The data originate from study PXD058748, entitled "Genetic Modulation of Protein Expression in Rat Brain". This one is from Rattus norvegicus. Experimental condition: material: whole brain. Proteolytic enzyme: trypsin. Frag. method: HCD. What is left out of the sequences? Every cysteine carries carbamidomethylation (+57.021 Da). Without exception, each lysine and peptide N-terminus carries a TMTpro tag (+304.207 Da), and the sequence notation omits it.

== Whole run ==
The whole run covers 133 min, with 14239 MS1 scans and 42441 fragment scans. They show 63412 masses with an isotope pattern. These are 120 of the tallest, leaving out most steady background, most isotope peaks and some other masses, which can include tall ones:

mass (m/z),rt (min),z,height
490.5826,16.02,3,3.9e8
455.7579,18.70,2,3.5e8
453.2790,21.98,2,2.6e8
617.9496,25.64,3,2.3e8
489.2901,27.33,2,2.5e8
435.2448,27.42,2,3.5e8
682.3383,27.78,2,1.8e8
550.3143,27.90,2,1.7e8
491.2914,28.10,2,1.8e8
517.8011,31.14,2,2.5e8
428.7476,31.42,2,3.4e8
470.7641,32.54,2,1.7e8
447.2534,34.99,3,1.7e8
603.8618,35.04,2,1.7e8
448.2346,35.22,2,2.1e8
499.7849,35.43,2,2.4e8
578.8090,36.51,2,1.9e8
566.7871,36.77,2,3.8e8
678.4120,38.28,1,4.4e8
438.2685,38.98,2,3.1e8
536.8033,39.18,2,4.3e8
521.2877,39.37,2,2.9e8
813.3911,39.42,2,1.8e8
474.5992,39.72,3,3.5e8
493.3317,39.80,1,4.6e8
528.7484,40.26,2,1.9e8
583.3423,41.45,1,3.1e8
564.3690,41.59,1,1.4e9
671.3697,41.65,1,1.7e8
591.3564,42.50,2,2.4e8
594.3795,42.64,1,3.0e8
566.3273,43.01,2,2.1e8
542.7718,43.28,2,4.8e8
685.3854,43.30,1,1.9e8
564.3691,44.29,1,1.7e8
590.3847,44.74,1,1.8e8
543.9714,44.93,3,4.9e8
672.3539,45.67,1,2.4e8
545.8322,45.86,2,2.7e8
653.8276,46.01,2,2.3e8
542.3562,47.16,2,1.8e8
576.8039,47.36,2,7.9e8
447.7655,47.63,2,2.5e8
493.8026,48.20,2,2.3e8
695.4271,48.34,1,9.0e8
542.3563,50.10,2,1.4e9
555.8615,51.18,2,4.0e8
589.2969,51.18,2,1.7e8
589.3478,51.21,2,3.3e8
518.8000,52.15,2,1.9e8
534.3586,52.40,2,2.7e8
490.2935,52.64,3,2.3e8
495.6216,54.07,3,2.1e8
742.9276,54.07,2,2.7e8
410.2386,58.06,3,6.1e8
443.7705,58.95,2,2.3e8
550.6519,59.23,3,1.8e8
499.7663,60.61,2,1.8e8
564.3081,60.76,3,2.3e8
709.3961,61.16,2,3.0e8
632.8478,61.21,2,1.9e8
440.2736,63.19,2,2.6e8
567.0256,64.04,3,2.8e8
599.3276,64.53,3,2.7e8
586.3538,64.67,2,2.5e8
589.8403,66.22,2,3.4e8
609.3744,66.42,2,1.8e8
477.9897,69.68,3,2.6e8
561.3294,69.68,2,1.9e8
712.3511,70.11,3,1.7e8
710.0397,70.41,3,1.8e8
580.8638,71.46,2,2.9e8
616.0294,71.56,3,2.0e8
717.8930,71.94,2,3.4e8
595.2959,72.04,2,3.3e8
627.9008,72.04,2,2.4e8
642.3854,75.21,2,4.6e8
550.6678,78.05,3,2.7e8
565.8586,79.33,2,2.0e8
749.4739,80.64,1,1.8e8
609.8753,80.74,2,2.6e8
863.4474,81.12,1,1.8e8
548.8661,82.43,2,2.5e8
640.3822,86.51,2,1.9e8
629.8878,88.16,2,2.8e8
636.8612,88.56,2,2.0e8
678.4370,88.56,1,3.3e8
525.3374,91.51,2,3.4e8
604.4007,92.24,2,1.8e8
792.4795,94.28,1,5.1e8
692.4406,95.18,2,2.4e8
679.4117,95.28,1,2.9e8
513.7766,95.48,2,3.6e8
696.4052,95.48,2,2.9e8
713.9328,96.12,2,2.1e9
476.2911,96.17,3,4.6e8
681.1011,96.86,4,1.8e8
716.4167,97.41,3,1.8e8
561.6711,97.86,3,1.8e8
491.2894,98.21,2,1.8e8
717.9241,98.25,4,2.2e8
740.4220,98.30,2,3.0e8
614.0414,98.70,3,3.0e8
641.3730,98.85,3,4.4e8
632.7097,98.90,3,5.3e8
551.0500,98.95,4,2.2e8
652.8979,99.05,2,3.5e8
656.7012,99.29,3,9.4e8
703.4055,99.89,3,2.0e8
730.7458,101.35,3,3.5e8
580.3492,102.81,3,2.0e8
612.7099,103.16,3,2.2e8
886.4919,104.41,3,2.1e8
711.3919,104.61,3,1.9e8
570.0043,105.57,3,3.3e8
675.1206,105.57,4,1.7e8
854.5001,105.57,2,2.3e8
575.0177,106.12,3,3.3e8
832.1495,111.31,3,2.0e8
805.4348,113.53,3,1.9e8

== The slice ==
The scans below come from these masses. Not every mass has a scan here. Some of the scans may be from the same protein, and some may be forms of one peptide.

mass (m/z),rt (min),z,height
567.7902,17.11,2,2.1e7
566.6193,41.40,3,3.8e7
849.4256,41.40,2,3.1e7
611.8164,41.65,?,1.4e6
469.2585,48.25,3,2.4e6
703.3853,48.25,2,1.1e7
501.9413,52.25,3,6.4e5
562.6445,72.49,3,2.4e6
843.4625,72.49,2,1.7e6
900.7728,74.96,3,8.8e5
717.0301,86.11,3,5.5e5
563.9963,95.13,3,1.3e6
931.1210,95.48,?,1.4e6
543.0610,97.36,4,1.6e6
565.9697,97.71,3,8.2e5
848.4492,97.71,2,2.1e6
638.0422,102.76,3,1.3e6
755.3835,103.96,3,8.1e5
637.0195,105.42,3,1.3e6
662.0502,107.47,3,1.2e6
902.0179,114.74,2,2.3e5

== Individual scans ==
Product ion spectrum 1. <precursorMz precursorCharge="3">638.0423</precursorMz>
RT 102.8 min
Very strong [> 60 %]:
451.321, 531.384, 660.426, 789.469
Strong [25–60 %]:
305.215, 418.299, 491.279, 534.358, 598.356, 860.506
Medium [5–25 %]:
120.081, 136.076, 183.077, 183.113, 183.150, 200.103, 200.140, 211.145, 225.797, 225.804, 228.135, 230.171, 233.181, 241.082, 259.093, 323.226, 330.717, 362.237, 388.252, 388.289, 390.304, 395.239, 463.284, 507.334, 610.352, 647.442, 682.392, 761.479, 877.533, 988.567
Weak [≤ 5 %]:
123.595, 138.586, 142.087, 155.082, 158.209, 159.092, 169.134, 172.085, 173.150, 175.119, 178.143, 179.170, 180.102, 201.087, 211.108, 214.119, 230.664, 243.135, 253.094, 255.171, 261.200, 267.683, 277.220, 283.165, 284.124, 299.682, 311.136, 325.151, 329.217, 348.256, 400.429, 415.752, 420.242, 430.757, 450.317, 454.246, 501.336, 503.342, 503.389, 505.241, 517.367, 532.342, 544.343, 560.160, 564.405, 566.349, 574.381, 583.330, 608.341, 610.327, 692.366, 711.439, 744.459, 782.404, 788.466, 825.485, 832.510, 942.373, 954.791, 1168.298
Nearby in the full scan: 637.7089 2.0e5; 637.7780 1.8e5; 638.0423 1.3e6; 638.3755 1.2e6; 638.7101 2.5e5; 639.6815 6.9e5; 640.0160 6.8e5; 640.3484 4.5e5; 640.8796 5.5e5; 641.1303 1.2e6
Annotation: 451.321 -> y1, 598.356 -> y2, 299.682 -> y2++, 711.439 -> y3, 825.485 -> y4, 418.299 -> b1, 531.384 -> b2, 660.426 -> b3, 789.469 -> b4, 860.506 -> b5, 988.567 -> b6, 534.358 -> y2-CH4SO, 267.683 -> y2-CH4SO++, 647.442 -> y3-CH4SO, 390.304 -> a1, 503.389 -> a2, 761.479 -> a4, 832.510 -> a5, 183.077 -> internal EA-H2O, 200.103 -> internal AQ, 200.140 -> internal QV-CO, 201.087 -> internal EA, 214.119 -> internal VN, 228.135 -> internal QV, 241.082 -> internal EE-H2O, 243.135 -> internal LE, 259.093 -> internal EE, 305.215 -> intact tag
Interpretation: LLEEAQVNIM[Oxidation]K
ID confidence: very strong

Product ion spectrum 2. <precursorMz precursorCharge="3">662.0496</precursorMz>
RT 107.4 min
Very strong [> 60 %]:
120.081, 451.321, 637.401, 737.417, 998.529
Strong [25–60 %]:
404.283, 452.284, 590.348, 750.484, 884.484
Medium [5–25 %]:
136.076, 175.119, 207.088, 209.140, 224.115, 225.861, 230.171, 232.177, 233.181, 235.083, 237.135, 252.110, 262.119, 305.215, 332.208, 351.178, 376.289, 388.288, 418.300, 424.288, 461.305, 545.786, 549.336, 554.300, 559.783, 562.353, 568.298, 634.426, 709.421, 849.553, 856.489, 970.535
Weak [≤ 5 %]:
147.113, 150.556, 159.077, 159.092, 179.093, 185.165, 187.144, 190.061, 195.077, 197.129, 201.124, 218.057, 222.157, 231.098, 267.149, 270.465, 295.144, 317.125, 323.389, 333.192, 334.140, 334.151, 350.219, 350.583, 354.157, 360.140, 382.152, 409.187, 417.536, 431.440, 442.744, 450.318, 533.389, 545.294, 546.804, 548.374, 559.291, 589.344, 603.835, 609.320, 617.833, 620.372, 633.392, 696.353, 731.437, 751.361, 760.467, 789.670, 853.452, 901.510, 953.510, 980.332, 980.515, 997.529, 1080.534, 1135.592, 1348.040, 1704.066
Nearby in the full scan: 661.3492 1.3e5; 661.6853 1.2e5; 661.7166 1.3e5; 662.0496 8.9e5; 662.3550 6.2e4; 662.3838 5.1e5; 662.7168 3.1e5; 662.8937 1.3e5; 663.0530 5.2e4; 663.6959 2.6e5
Annotation: 451.321 -> y1, 637.401 -> y2, 750.484 -> y3, 849.553 -> y4, 404.283 -> b1, 461.305 -> b2, 590.348 -> b3, 737.417 -> b4, 884.484 -> b5, 998.529 -> b6, 1135.592 -> b7, 568.298 -> b7++, 617.833 -> b8++, 620.372 -> y2-NH3, 980.515 -> b6-H2O, 559.291 -> b7-H2O++, 559.783 -> b7-NH3++, 609.320 -> b8-NH3++, 376.289 -> a1, 562.353 -> a3, 709.421 -> a4, 856.489 -> a5, 970.535 -> a6, 209.140 -> internal HV-CO, 224.115 -> internal NH-CO, 237.135 -> internal HV, 252.110 -> internal NH, 262.119 -> internal FN, 267.149 -> internal FF-CO, 295.144 -> internal FF, 334.140 -> internal GEF, 350.219 -> internal HVI, 351.178 -> internal NHV, 409.187 -> internal FFN, 120.081 -> imm F, 159.092 -> imm W, 305.215 -> intact tag
Interpretation: VGEFFNHVIWK
ID confidence: very strong

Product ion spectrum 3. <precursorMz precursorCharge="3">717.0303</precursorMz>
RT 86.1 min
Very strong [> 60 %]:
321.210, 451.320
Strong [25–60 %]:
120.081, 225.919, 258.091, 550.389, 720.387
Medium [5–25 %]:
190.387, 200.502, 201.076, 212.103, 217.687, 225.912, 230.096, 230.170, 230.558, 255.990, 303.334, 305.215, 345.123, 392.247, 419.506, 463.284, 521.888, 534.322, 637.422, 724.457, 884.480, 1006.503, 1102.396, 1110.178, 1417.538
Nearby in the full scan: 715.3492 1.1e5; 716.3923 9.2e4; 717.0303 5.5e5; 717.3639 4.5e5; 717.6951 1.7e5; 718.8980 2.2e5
Annotation: 451.320 -> y1, 550.389 -> y2, 637.422 -> y3, 724.457 -> y4, 884.480 -> y5, 392.247 -> b1, 463.284 -> b2, 534.322 -> b3, 720.387 -> b5, 230.096 -> internal PC-CO, 258.091 -> internal PC, 345.123 -> internal PCS, 120.081 -> imm F, 305.215 -> intact tag
Interpretation: SAAGEFADDPCSSVK
ID confidence: very strong

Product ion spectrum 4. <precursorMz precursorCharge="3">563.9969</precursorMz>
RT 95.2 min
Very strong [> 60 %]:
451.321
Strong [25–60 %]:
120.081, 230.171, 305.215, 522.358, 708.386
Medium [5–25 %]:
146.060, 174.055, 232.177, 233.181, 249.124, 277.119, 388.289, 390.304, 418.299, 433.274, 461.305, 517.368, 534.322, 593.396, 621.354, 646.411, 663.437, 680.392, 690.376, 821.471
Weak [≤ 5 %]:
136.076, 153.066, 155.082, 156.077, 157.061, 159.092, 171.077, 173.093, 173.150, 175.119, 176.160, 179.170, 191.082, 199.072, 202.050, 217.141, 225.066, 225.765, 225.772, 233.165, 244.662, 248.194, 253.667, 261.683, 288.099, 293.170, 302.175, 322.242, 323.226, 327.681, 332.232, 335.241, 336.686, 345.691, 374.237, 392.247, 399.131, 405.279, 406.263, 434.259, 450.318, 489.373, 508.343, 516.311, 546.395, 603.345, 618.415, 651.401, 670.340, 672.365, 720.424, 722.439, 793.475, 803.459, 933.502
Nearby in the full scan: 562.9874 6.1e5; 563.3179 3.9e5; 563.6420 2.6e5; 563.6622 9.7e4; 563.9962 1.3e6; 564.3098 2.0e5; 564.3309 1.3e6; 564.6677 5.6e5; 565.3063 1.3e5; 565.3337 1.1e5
Annotation: 451.321 -> y1, 522.358 -> y2, 261.683 -> y2++, 593.396 -> y3, 722.439 -> y4, 433.274 -> b1, 534.322 -> b2, 621.354 -> b3, 708.386 -> b4, 821.471 -> b5, 516.311 -> b2-H2O, 603.345 -> b3-H2O, 690.376 -> b4-H2O, 803.459 -> b5-H2O, 405.279 -> a1, 680.392 -> a4, 793.475 -> a5, 249.124 -> internal FE-CO, 277.119 -> internal FE, 120.081 -> imm F, 305.215 -> intact tag
Interpretation: QTSSIFEAAK
ID confidence: very strong

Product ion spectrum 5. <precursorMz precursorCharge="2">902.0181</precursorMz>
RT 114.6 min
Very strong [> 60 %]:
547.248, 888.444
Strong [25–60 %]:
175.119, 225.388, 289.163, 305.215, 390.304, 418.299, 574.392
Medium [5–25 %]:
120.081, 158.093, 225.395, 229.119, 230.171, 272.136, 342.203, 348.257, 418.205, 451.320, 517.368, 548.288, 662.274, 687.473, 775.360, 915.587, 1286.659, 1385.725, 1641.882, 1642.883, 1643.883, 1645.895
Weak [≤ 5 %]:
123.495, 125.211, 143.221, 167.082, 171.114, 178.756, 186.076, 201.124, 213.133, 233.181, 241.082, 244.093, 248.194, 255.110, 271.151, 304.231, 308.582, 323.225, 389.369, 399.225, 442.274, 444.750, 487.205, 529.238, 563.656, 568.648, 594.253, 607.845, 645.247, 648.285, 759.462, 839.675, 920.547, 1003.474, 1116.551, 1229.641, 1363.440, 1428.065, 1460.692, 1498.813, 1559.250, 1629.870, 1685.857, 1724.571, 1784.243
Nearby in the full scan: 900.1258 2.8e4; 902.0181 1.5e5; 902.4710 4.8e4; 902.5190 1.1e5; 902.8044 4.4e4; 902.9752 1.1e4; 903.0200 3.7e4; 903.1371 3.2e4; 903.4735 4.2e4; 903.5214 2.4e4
Annotation: 175.119 -> y1, 289.163 -> y2, 418.205 -> y3, 547.248 -> y4, 662.274 -> y5, 775.360 -> y6, 888.444 -> y7, 1003.474 -> y8, 1116.551 -> y9, 1229.641 -> y10, 1286.659 -> y11, 1385.725 -> y12, 418.299 -> b1, 517.368 -> b2, 574.392 -> b3, 687.473 -> b4, 915.587 -> b6, 158.093 -> y1-NH3, 271.151 -> y2-H2O, 272.136 -> y2-NH3, 529.238 -> y4-H2O, 645.247 -> y5-NH3, 390.304 -> a1, 171.114 -> internal GI, 201.124 -> internal LD-CO, 229.119 -> internal LD, 244.093 -> internal EN, 342.203 -> internal ILD, 399.225 -> internal GILD, 487.205 -> internal LDEE, 305.215 -> intact tag
Interpretation: LVGILDILDEENR
ID confidence: very strong

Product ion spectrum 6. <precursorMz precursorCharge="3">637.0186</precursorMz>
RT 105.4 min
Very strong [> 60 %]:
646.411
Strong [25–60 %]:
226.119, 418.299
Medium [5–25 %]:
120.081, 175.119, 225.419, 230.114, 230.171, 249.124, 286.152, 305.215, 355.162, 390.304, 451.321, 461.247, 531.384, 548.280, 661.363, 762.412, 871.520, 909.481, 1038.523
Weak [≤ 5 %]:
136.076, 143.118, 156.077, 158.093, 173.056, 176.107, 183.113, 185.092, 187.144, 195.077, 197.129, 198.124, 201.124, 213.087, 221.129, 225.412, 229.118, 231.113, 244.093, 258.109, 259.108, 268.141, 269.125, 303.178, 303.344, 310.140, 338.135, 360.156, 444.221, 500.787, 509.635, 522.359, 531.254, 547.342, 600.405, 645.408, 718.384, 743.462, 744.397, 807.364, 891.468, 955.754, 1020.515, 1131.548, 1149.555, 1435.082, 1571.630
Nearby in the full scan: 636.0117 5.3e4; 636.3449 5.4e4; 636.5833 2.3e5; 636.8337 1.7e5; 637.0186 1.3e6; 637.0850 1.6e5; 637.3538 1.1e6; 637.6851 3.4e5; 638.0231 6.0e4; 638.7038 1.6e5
Annotation: 175.119 -> y1, 303.178 -> y2, 461.247 -> y4, 548.280 -> y5, 661.363 -> y6, 762.412 -> y7, 909.481 -> y8, 1038.523 -> y9, 418.299 -> b1, 531.384 -> b2, 646.411 -> b3, 743.462 -> b4, 871.520 -> b5, 158.093 -> y1-NH3, 286.152 -> y2-NH3, 444.221 -> y4-NH3, 531.254 -> y5-NH3, 744.397 -> y7-H2O, 891.468 -> y8-H2O, 1020.515 -> y9-H2O, 1149.555 -> y10-NH3, 390.304 -> a1, 183.113 -> internal LS-H2O, 185.092 -> internal DP-CO, 198.124 -> internal PQ-CO, 201.124 -> internal LS, 213.087 -> internal DP, 221.129 -> internal FT-CO, 226.119 -> internal PQ, 229.118 -> internal LD, 230.114 -> internal TQ, 231.113 -> internal FT-H2O, 249.124 -> internal FT, 258.109 -> internal QE, 355.162 -> internal PQE, 120.081 -> imm F, 305.215 -> intact tag
Interpretation: LLDPQEFTLSGTQR
ID confidence: very strong

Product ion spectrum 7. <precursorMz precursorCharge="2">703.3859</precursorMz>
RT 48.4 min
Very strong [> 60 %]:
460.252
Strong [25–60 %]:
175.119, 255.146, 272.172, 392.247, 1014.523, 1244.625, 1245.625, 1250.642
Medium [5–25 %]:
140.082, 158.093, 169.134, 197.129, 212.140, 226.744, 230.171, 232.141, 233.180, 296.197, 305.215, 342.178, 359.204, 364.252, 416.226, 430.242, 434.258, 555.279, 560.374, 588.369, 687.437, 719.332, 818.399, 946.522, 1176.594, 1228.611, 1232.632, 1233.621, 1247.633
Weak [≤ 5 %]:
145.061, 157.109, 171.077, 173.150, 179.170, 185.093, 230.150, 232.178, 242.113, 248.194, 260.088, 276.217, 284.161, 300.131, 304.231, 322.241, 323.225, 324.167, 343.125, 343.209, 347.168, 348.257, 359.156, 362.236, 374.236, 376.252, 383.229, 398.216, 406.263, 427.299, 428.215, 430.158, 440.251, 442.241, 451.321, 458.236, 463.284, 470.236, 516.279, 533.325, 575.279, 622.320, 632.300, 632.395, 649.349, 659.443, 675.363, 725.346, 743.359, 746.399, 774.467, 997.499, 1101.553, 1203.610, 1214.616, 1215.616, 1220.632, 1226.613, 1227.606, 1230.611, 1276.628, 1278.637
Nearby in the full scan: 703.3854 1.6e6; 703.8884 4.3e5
Annotation: 175.119 -> y1, 272.172 -> y2, 359.204 -> y3, 460.252 -> y4, 575.279 -> y5, 632.300 -> y6, 719.332 -> y7, 818.399 -> y8, 1014.523 -> y10, 392.247 -> b1, 588.369 -> b3, 687.437 -> b4, 774.467 -> b5, 946.522 -> b7, 157.109 -> y1-H2O, 158.093 -> y1-NH3, 255.146 -> y2-NH3, 342.178 -> y3-NH3, 442.241 -> y4-H2O, 997.499 -> y10-NH3, 364.252 -> a1, 560.374 -> a3, 659.443 -> a4, 145.061 -> internal SG, 169.134 -> internal PV-CO, 185.093 -> internal SP, 197.129 -> internal PV, 260.088 -> internal SGD, 296.197 -> internal PVV, 359.156 -> internal VSGD, 383.229 -> internal PVVS, 440.251 -> internal PVVSG, 555.279 -> internal PVVSGD, 305.215 -> intact tag
Interpretation: SPVVSGDTSPR
ID confidence: very strong

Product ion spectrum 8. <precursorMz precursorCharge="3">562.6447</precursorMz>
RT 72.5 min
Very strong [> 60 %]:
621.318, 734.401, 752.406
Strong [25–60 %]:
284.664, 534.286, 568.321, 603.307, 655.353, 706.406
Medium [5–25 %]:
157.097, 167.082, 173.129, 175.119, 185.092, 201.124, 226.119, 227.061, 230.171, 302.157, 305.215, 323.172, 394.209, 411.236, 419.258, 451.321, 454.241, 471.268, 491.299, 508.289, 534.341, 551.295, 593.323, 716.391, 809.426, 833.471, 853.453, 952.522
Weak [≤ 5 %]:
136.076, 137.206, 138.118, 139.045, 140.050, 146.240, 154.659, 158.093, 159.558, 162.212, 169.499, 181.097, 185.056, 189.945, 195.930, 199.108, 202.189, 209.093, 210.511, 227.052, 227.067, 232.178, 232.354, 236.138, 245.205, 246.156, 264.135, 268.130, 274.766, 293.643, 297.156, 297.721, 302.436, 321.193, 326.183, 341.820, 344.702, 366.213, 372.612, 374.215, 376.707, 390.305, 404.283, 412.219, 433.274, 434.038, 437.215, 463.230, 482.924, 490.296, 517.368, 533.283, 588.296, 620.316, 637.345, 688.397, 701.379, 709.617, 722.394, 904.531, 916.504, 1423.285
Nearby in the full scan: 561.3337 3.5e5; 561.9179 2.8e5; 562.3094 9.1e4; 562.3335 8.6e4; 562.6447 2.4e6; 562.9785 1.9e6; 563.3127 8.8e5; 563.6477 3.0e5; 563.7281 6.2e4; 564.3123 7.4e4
Annotation: 175.119 -> y1, 246.156 -> y2, 374.215 -> y3, 471.268 -> y4, 236.138 -> y4++, 568.321 -> y5, 284.664 -> y5++, 655.353 -> y6, 752.406 -> y7, 376.707 -> y7++, 853.453 -> y8, 952.522 -> y9, 419.258 -> b1, 534.286 -> b2, 621.318 -> b3, 734.401 -> b4, 833.471 -> b5, 158.093 -> y1-NH3, 454.241 -> y4-NH3, 551.295 -> y5-NH3, 637.345 -> y6-H2O, 603.307 -> b3-H2O, 716.391 -> b4-H2O, 916.504 -> b6-H2O, 593.323 -> a3, 706.406 -> a4, 157.097 -> internal PS-CO, 167.082 -> internal PS-H2O, 173.129 -> internal SI-CO, 181.097 -> internal TP-H2O, 185.092 -> internal PS, 199.108 -> internal TP, 201.124 -> internal SI, 226.119 -> internal PQ, 297.156 -> internal PQA, 323.172 -> internal PPQ, 394.209 -> internal PPQA, 305.215 -> intact tag
Interpretation: NDSIVTPSPPQAR
ID confidence: very strong

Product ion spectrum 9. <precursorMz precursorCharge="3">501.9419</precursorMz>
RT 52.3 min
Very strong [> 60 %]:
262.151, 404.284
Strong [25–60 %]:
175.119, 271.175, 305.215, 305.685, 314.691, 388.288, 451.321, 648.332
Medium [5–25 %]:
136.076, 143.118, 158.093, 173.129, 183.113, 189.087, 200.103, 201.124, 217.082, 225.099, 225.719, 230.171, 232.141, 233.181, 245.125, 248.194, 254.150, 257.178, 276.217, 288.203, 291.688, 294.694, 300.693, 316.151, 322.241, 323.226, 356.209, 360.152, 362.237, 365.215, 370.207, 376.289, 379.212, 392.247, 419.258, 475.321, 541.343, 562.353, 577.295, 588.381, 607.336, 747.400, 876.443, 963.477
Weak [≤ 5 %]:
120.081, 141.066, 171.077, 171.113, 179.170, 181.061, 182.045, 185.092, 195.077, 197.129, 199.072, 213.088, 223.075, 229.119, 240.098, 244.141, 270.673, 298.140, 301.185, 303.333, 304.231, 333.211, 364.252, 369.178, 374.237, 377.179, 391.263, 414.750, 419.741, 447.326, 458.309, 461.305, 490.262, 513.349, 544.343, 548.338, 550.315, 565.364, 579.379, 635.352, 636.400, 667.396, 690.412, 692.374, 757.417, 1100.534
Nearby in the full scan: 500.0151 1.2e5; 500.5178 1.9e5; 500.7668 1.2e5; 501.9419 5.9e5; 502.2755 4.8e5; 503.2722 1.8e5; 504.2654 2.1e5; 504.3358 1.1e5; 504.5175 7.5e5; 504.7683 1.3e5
Annotation: 175.119 -> y1, 262.151 -> y2, 377.179 -> y3, 490.262 -> y4, 577.295 -> y5, 648.332 -> y6, 747.400 -> y7, 876.443 -> y8, 963.477 -> y9, 1100.534 -> y10, 404.284 -> b1, 541.343 -> b2, 271.175 -> b2++, 314.691 -> b3++, 757.417 -> b4, 379.212 -> b4++, 158.093 -> y1-NH3, 244.141 -> y2-H2O, 245.125 -> y2-NH3, 360.152 -> y3-NH3, 305.685 -> b3-H2O++, 370.207 -> b4-H2O++, 419.741 -> b5-H2O++, 376.289 -> a1, 513.349 -> a2, 143.118 -> internal VA-CO, 171.113 -> internal VA, 173.129 -> internal SL-CO, 183.113 -> internal SL-H2O, 189.087 -> internal SE-CO, 199.072 -> internal SE-H2O, 201.124 -> internal SL, 217.082 -> internal SE, 225.099 -> internal HS, 229.119 -> internal EV, 298.140 -> internal SEV-H2O, 316.151 -> internal SEV, 305.215 -> intact tag
Interpretation: VHSEVASLDSR
ID confidence: very strong

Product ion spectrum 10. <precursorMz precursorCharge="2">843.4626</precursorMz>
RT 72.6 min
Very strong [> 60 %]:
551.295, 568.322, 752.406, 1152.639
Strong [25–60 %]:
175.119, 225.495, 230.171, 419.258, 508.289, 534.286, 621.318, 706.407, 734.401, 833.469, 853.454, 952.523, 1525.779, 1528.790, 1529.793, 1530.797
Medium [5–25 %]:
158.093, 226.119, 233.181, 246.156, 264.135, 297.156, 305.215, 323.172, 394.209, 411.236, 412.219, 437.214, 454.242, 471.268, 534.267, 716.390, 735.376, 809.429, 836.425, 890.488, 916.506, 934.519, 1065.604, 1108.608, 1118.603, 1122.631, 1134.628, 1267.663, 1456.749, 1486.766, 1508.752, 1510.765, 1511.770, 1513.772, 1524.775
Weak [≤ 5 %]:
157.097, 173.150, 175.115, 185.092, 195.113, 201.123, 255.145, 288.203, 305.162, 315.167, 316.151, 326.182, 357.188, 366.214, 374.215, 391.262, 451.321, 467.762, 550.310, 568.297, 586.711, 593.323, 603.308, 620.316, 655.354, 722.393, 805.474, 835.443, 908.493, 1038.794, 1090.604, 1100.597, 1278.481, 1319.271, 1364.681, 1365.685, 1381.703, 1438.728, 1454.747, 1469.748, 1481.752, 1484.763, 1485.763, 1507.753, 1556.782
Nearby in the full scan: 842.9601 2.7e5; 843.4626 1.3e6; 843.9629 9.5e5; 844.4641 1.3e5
The same neutral mass as scan 8, at another charge and at about the same time. Recurring here: that scan's y2, y3, y4, y5, y6, y7, y8 and y9.
Annotation: 175.119 -> y1, 246.156 -> y2, 374.215 -> y3, 471.268 -> y4, 568.322 -> y5, 655.354 -> y6, 752.406 -> y7, 853.454 -> y8, 952.523 -> y9, 1065.604 -> y10, 1152.639 -> y11, 1267.663 -> y12, 419.258 -> b1, 534.286 -> b2, 621.318 -> b3, 734.401 -> b4, 833.469 -> b5, 934.519 -> b6, 1118.603 -> b8, 158.093 -> y1-NH3, 357.188 -> y3-NH3, 454.242 -> y4-NH3, 551.295 -> y5-NH3, 735.376 -> y7-NH3, 835.443 -> y8-H2O, 836.425 -> y8-NH3, 467.762 -> y9-H2O++, 1134.628 -> y11-H2O, 603.308 -> b3-H2O, 716.390 -> b4-H2O, 916.506 -> b6-H2O, 1100.597 -> b8-H2O, 391.262 -> a1, 593.323 -> a3, 706.407 -> a4, 805.474 -> a5, 1090.604 -> a8, 157.097 -> internal PS-CO, 185.092 -> internal PS, 195.113 -> internal PP, 201.123 -> internal SI, 226.119 -> internal PQ, 297.156 -> internal PQA, 316.151 -> internal DSI, 323.172 -> internal PPQ, 394.209 -> internal PPQA, 305.215 -> intact tag
Interpretation: NDSIVTPSPPQAR
ID confidence: very strong

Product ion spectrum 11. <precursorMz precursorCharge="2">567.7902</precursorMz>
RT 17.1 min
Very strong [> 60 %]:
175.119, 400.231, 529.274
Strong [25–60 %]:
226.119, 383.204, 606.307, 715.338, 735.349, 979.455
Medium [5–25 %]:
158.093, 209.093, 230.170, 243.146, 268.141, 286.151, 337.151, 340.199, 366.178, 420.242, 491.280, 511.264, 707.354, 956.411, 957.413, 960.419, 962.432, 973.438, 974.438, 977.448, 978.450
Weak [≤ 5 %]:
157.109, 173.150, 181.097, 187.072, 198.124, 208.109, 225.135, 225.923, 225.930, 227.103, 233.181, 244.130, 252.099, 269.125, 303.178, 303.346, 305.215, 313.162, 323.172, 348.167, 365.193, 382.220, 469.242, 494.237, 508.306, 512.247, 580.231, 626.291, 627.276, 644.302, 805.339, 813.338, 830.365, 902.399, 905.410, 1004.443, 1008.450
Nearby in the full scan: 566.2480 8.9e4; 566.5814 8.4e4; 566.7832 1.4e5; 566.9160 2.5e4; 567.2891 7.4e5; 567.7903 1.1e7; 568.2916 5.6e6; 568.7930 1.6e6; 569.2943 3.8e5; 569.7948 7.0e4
Annotation: 175.119 -> y1, 303.178 -> y2, 400.231 -> y3, 529.274 -> y4, 644.302 -> y5, 715.338 -> y6, 420.242 -> b1, 491.280 -> b2, 606.307 -> b3, 735.349 -> b4, 157.109 -> y1-H2O, 158.093 -> y1-NH3, 286.151 -> y2-NH3, 382.220 -> y3-H2O, 383.204 -> y3-NH3, 511.264 -> y4-H2O, 512.247 -> y4-NH3, 626.291 -> y5-H2O, 627.276 -> y5-NH3, 707.354 -> a4, 187.072 -> internal AD, 198.124 -> internal PQ-CO, 209.093 -> internal EP-H2O, 226.119 -> internal PQ, 227.103 -> internal EP, 305.215 -> intact tag
Interpretation: DADEPQR
ID confidence: very strong

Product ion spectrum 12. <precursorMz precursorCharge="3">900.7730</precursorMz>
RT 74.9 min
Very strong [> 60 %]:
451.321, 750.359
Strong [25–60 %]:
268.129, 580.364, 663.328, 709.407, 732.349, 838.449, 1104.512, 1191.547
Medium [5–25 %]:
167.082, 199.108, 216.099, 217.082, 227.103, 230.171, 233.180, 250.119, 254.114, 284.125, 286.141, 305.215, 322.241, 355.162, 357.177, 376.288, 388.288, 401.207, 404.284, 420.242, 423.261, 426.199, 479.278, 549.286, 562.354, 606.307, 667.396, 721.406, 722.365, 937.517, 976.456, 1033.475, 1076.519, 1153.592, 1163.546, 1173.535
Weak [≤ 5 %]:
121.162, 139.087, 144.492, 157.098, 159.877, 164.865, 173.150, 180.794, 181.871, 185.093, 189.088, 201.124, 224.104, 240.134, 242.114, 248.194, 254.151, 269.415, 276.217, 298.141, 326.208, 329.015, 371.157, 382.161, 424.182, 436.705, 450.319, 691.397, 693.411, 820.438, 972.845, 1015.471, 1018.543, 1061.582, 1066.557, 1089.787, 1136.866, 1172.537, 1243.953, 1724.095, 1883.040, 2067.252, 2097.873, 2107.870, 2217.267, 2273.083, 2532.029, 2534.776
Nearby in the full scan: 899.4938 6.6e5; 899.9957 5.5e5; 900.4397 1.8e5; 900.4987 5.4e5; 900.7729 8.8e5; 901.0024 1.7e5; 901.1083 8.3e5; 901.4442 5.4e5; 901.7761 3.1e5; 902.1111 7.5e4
Annotation: 451.321 -> y1, 580.364 -> y2, 709.407 -> y3, 838.449 -> y4, 937.517 -> y5, 1066.557 -> y6, 1153.592 -> y7, 1076.519 -> y19++, 420.242 -> b1, 549.286 -> b2, 606.307 -> b3, 663.328 -> b4, 750.359 -> b5, 976.456 -> b7, 1033.475 -> b8, 1104.512 -> b9, 1191.547 -> b10, 562.354 -> y2-H2O, 691.397 -> y3-H2O, 820.438 -> y4-H2O, 732.349 -> b5-H2O, 1015.471 -> b8-H2O, 1173.535 -> b10-H2O, 722.365 -> a5, 1163.546 -> a10, 157.098 -> internal SP-CO, 167.082 -> internal SP-H2O, 185.093 -> internal SP, 189.088 -> internal ST, 199.108 -> internal PE-CO, 216.099 -> internal GAS, 217.082 -> internal SE, 224.104 -> internal GSP-H2O, 227.103 -> internal PE, 242.114 -> internal GSP, 268.129 -> internal PST-H2O, 284.125 -> internal PEG, 286.141 -> internal PST, 355.162 -> internal PEGA, 357.177 -> internal PSTA, 371.157 -> internal GSPE, 305.215 -> intact tag
Interpretation: DEGGSPEGASPSTASEVEEEK
ID confidence: very strong

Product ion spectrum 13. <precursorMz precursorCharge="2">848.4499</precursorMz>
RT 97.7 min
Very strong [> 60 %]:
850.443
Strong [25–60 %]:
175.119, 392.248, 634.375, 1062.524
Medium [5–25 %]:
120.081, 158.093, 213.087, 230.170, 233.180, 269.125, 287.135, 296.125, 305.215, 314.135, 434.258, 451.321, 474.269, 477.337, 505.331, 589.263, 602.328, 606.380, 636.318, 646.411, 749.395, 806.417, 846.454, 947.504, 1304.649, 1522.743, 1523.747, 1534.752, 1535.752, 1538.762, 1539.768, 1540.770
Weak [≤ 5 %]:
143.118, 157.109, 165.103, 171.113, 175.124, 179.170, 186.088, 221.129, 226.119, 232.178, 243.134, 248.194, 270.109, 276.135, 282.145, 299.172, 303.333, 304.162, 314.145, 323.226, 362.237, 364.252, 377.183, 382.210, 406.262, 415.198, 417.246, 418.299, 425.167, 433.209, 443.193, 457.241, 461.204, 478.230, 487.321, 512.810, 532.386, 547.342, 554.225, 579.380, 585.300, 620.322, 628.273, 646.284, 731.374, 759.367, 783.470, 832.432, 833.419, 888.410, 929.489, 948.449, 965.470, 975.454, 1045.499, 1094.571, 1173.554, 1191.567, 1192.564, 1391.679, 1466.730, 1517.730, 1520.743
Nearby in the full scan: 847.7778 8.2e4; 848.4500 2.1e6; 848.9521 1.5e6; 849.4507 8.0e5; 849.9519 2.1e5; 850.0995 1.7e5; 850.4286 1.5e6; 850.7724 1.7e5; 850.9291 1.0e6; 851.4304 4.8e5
Annotation: 175.119 -> y1, 304.162 -> y2, 417.246 -> y3, 474.269 -> y4, 602.328 -> y5, 749.395 -> y6, 850.443 -> y7, 965.470 -> y8, 1062.524 -> y9, 1191.567 -> y10, 1304.649 -> y11, 392.248 -> b1, 505.331 -> b2, 634.375 -> b3, 846.454 -> b5, 947.504 -> b6, 1094.571 -> b7, 157.109 -> y1-H2O, 158.093 -> y1-NH3, 287.135 -> y2-NH3, 457.241 -> y4-NH3, 585.300 -> y5-NH3, 832.432 -> y7-H2O, 833.419 -> y7-NH3, 948.449 -> y8-NH3, 1045.499 -> y9-NH3, 1173.554 -> y10-H2O, 487.321 -> b2-H2O, 929.489 -> b6-H2O, 364.252 -> a1, 477.337 -> a2, 606.380 -> a3, 143.118 -> internal GL-CO, 171.113 -> internal GL, 186.088 -> internal QG, 213.087 -> internal PD, 243.134 -> internal LE, 276.135 -> internal FQ, 296.125 -> internal PDT-H2O, 299.172 -> internal QGL, 314.135 -> internal PDT, 377.183 -> internal TFQ, 461.204 -> internal PDTF, 589.263 -> internal PDTFQ, 646.284 -> internal PDTFQG, 120.081 -> imm F, 305.215 -> intact tag, 1192.564 -> y10 iso1
Interpretation: SLEPDTFQGLER
ID confidence: very strong

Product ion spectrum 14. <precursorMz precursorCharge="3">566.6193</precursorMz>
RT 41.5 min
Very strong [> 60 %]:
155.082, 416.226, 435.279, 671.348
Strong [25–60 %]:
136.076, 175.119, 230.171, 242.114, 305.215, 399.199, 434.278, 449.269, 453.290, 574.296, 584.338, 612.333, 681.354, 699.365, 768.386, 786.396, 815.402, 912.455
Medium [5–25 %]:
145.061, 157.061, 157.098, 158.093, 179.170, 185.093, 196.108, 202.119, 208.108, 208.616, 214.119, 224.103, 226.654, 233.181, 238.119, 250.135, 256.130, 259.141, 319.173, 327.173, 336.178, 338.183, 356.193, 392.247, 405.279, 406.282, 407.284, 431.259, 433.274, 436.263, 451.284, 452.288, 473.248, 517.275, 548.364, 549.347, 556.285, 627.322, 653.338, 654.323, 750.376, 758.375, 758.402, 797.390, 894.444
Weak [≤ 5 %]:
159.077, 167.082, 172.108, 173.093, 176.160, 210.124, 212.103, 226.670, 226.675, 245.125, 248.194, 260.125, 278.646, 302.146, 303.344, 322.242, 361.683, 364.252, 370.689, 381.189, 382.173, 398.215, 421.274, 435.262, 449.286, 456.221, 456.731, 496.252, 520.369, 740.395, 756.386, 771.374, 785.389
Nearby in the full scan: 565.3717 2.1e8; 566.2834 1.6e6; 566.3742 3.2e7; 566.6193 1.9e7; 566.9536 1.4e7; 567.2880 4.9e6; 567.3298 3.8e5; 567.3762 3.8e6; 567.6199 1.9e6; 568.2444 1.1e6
Annotation: 175.119 -> y1, 319.173 -> y3, 416.226 -> y4, 208.616 -> y4++, 517.275 -> y5, 259.141 -> y5++, 574.296 -> y6, 671.348 -> y7, 336.178 -> y7++, 758.375 -> y8, 815.402 -> y9, 912.455 -> y10, 456.731 -> y10++, 392.247 -> b1, 449.269 -> b2, 612.333 -> b3, 699.365 -> b4, 786.396 -> b5, 158.093 -> y1-NH3, 245.125 -> y2-NH3, 302.146 -> y3-NH3, 398.215 -> y4-H2O, 399.199 -> y4-NH3, 250.135 -> y5-H2O++, 556.285 -> y6-H2O, 278.646 -> y6-H2O++, 653.338 -> y7-H2O, 654.323 -> y7-NH3, 327.173 -> y7-H2O++, 370.689 -> y8-H2O++, 797.390 -> y9-H2O, 894.444 -> y10-H2O, 431.259 -> b2-H2O, 681.354 -> b4-H2O, 768.386 -> b5-H2O, 364.252 -> a1, 421.274 -> a2, 584.338 -> a3, 758.402 -> a5, 145.061 -> internal GS, 155.082 -> internal PG, 157.098 -> internal SP-CO, 159.077 -> internal GT, 167.082 -> internal SP-H2O, 185.093 -> internal SP, 224.103 -> internal SPG-H2O, 238.119 -> internal PGT-H2O, 242.114 -> internal SPG, 256.130 -> internal PGT, 136.076 -> imm Y, 305.215 -> intact tag
Interpretation: SGYSSPGSPGTPGSR
ID confidence: very strong

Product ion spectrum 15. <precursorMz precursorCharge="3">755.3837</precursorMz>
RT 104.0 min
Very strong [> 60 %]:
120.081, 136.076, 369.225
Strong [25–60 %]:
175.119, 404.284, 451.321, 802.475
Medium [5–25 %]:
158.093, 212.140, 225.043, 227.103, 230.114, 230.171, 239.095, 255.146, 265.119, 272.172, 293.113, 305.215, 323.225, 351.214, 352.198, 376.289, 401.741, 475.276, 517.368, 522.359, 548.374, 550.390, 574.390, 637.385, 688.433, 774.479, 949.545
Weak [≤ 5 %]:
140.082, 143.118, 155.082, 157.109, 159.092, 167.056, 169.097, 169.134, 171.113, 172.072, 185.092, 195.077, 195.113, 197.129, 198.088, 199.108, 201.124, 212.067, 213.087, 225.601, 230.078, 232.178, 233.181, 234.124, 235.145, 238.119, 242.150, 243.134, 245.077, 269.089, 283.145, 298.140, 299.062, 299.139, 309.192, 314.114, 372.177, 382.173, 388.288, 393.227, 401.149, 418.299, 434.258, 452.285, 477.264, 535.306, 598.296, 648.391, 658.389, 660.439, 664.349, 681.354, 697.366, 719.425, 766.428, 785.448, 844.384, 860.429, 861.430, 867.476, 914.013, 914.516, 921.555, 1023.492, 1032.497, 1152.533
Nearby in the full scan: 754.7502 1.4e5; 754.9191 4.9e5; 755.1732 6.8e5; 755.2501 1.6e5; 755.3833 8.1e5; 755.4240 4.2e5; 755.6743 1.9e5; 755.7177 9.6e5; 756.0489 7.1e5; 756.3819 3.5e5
Annotation: 175.119 -> y1, 272.172 -> y2, 369.225 -> y3, 598.296 -> y5, 697.366 -> y6, 860.429 -> y7, 1023.492 -> y8, 1152.533 -> y9, 404.284 -> b1, 517.368 -> b2, 574.390 -> b3, 688.433 -> b4, 802.475 -> b5, 949.545 -> b6, 157.109 -> y1-H2O, 158.093 -> y1-NH3, 255.146 -> y2-NH3, 351.214 -> y3-H2O, 352.198 -> y3-NH3, 785.448 -> b5-NH3, 376.289 -> a1, 660.439 -> a4, 774.479 -> a5, 921.555 -> a6, 143.118 -> internal LG-CO, 171.113 -> internal LG, 172.072 -> internal GN, 185.092 -> internal DP-CO, 195.113 -> internal PP, 213.087 -> internal DP, 230.078 -> internal ND, 265.119 -> internal YE-CO, 293.113 -> internal YE, 120.081 -> imm F, 136.076 -> imm Y, 305.215 -> intact tag, 861.430 -> y7 iso1
Interpretation: VLGNNFYEYYVNDPPR
ID confidence: very strong

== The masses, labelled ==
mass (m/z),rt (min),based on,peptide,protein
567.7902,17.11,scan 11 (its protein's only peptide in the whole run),DADEPQR,Galk1 (rests on one peptide)
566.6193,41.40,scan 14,SGYSSPGSPGTPGSR,Mapt
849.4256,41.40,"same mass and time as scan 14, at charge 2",SGYSSPGSPGTPGSR,Mapt
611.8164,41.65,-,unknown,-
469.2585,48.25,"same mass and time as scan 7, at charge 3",SPVVSGDTSPR,Mapt
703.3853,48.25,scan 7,SPVVSGDTSPR,Mapt
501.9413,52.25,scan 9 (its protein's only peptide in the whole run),VHSEVASLDSR,Acot9 (rests on one peptide)
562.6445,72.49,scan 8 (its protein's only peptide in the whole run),NDSIVTPSPPQAR,Mff (rests on one peptide)
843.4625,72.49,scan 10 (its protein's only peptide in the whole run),NDSIVTPSPPQAR,Mff (rests on one peptide)
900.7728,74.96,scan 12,DEGGSPEGASPSTASEVEEEK,Pnpla6
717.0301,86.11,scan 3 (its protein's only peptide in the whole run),SAAGEFADDPCSSVK,Ctnna1 (rests on one peptide)
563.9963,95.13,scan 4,QTSSIFEAAK,Pnpla6
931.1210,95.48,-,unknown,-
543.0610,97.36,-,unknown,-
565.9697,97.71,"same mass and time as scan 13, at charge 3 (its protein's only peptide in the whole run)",SLEPDTFQGLER,Rtn4rl2 (rests on one peptide)
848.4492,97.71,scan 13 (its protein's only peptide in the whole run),SLEPDTFQGLER,Rtn4rl2 (rests on one peptide)
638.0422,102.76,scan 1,LLEEAQVNIM[Oxidation]K,Etl4
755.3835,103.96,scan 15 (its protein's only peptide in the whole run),VLGNNFYEYYVNDPPR,Gchfr (rests on one peptide)
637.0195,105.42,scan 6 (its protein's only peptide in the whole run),LLDPQEFTLSGTQR,Tnc (rests on one peptide)
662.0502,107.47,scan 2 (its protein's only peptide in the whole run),VGEFFNHVIWK,Sacm1l (rests on one peptide)
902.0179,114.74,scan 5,LVGILDILDEENR,Myo6

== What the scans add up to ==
- Scans 4 and 12: 2 peptides of Patatin-like phospholipase domain containing 6 (Pnpla6, M0R715). These scans cover residues 485-494 and 1320-1340 of its 1356 residues.
- Scans 7 and 14: 2 peptides of Microtubule-associated protein tau (Mapt, P19332). These scans cover residues 506-520 and 707-717 of its 752 residues.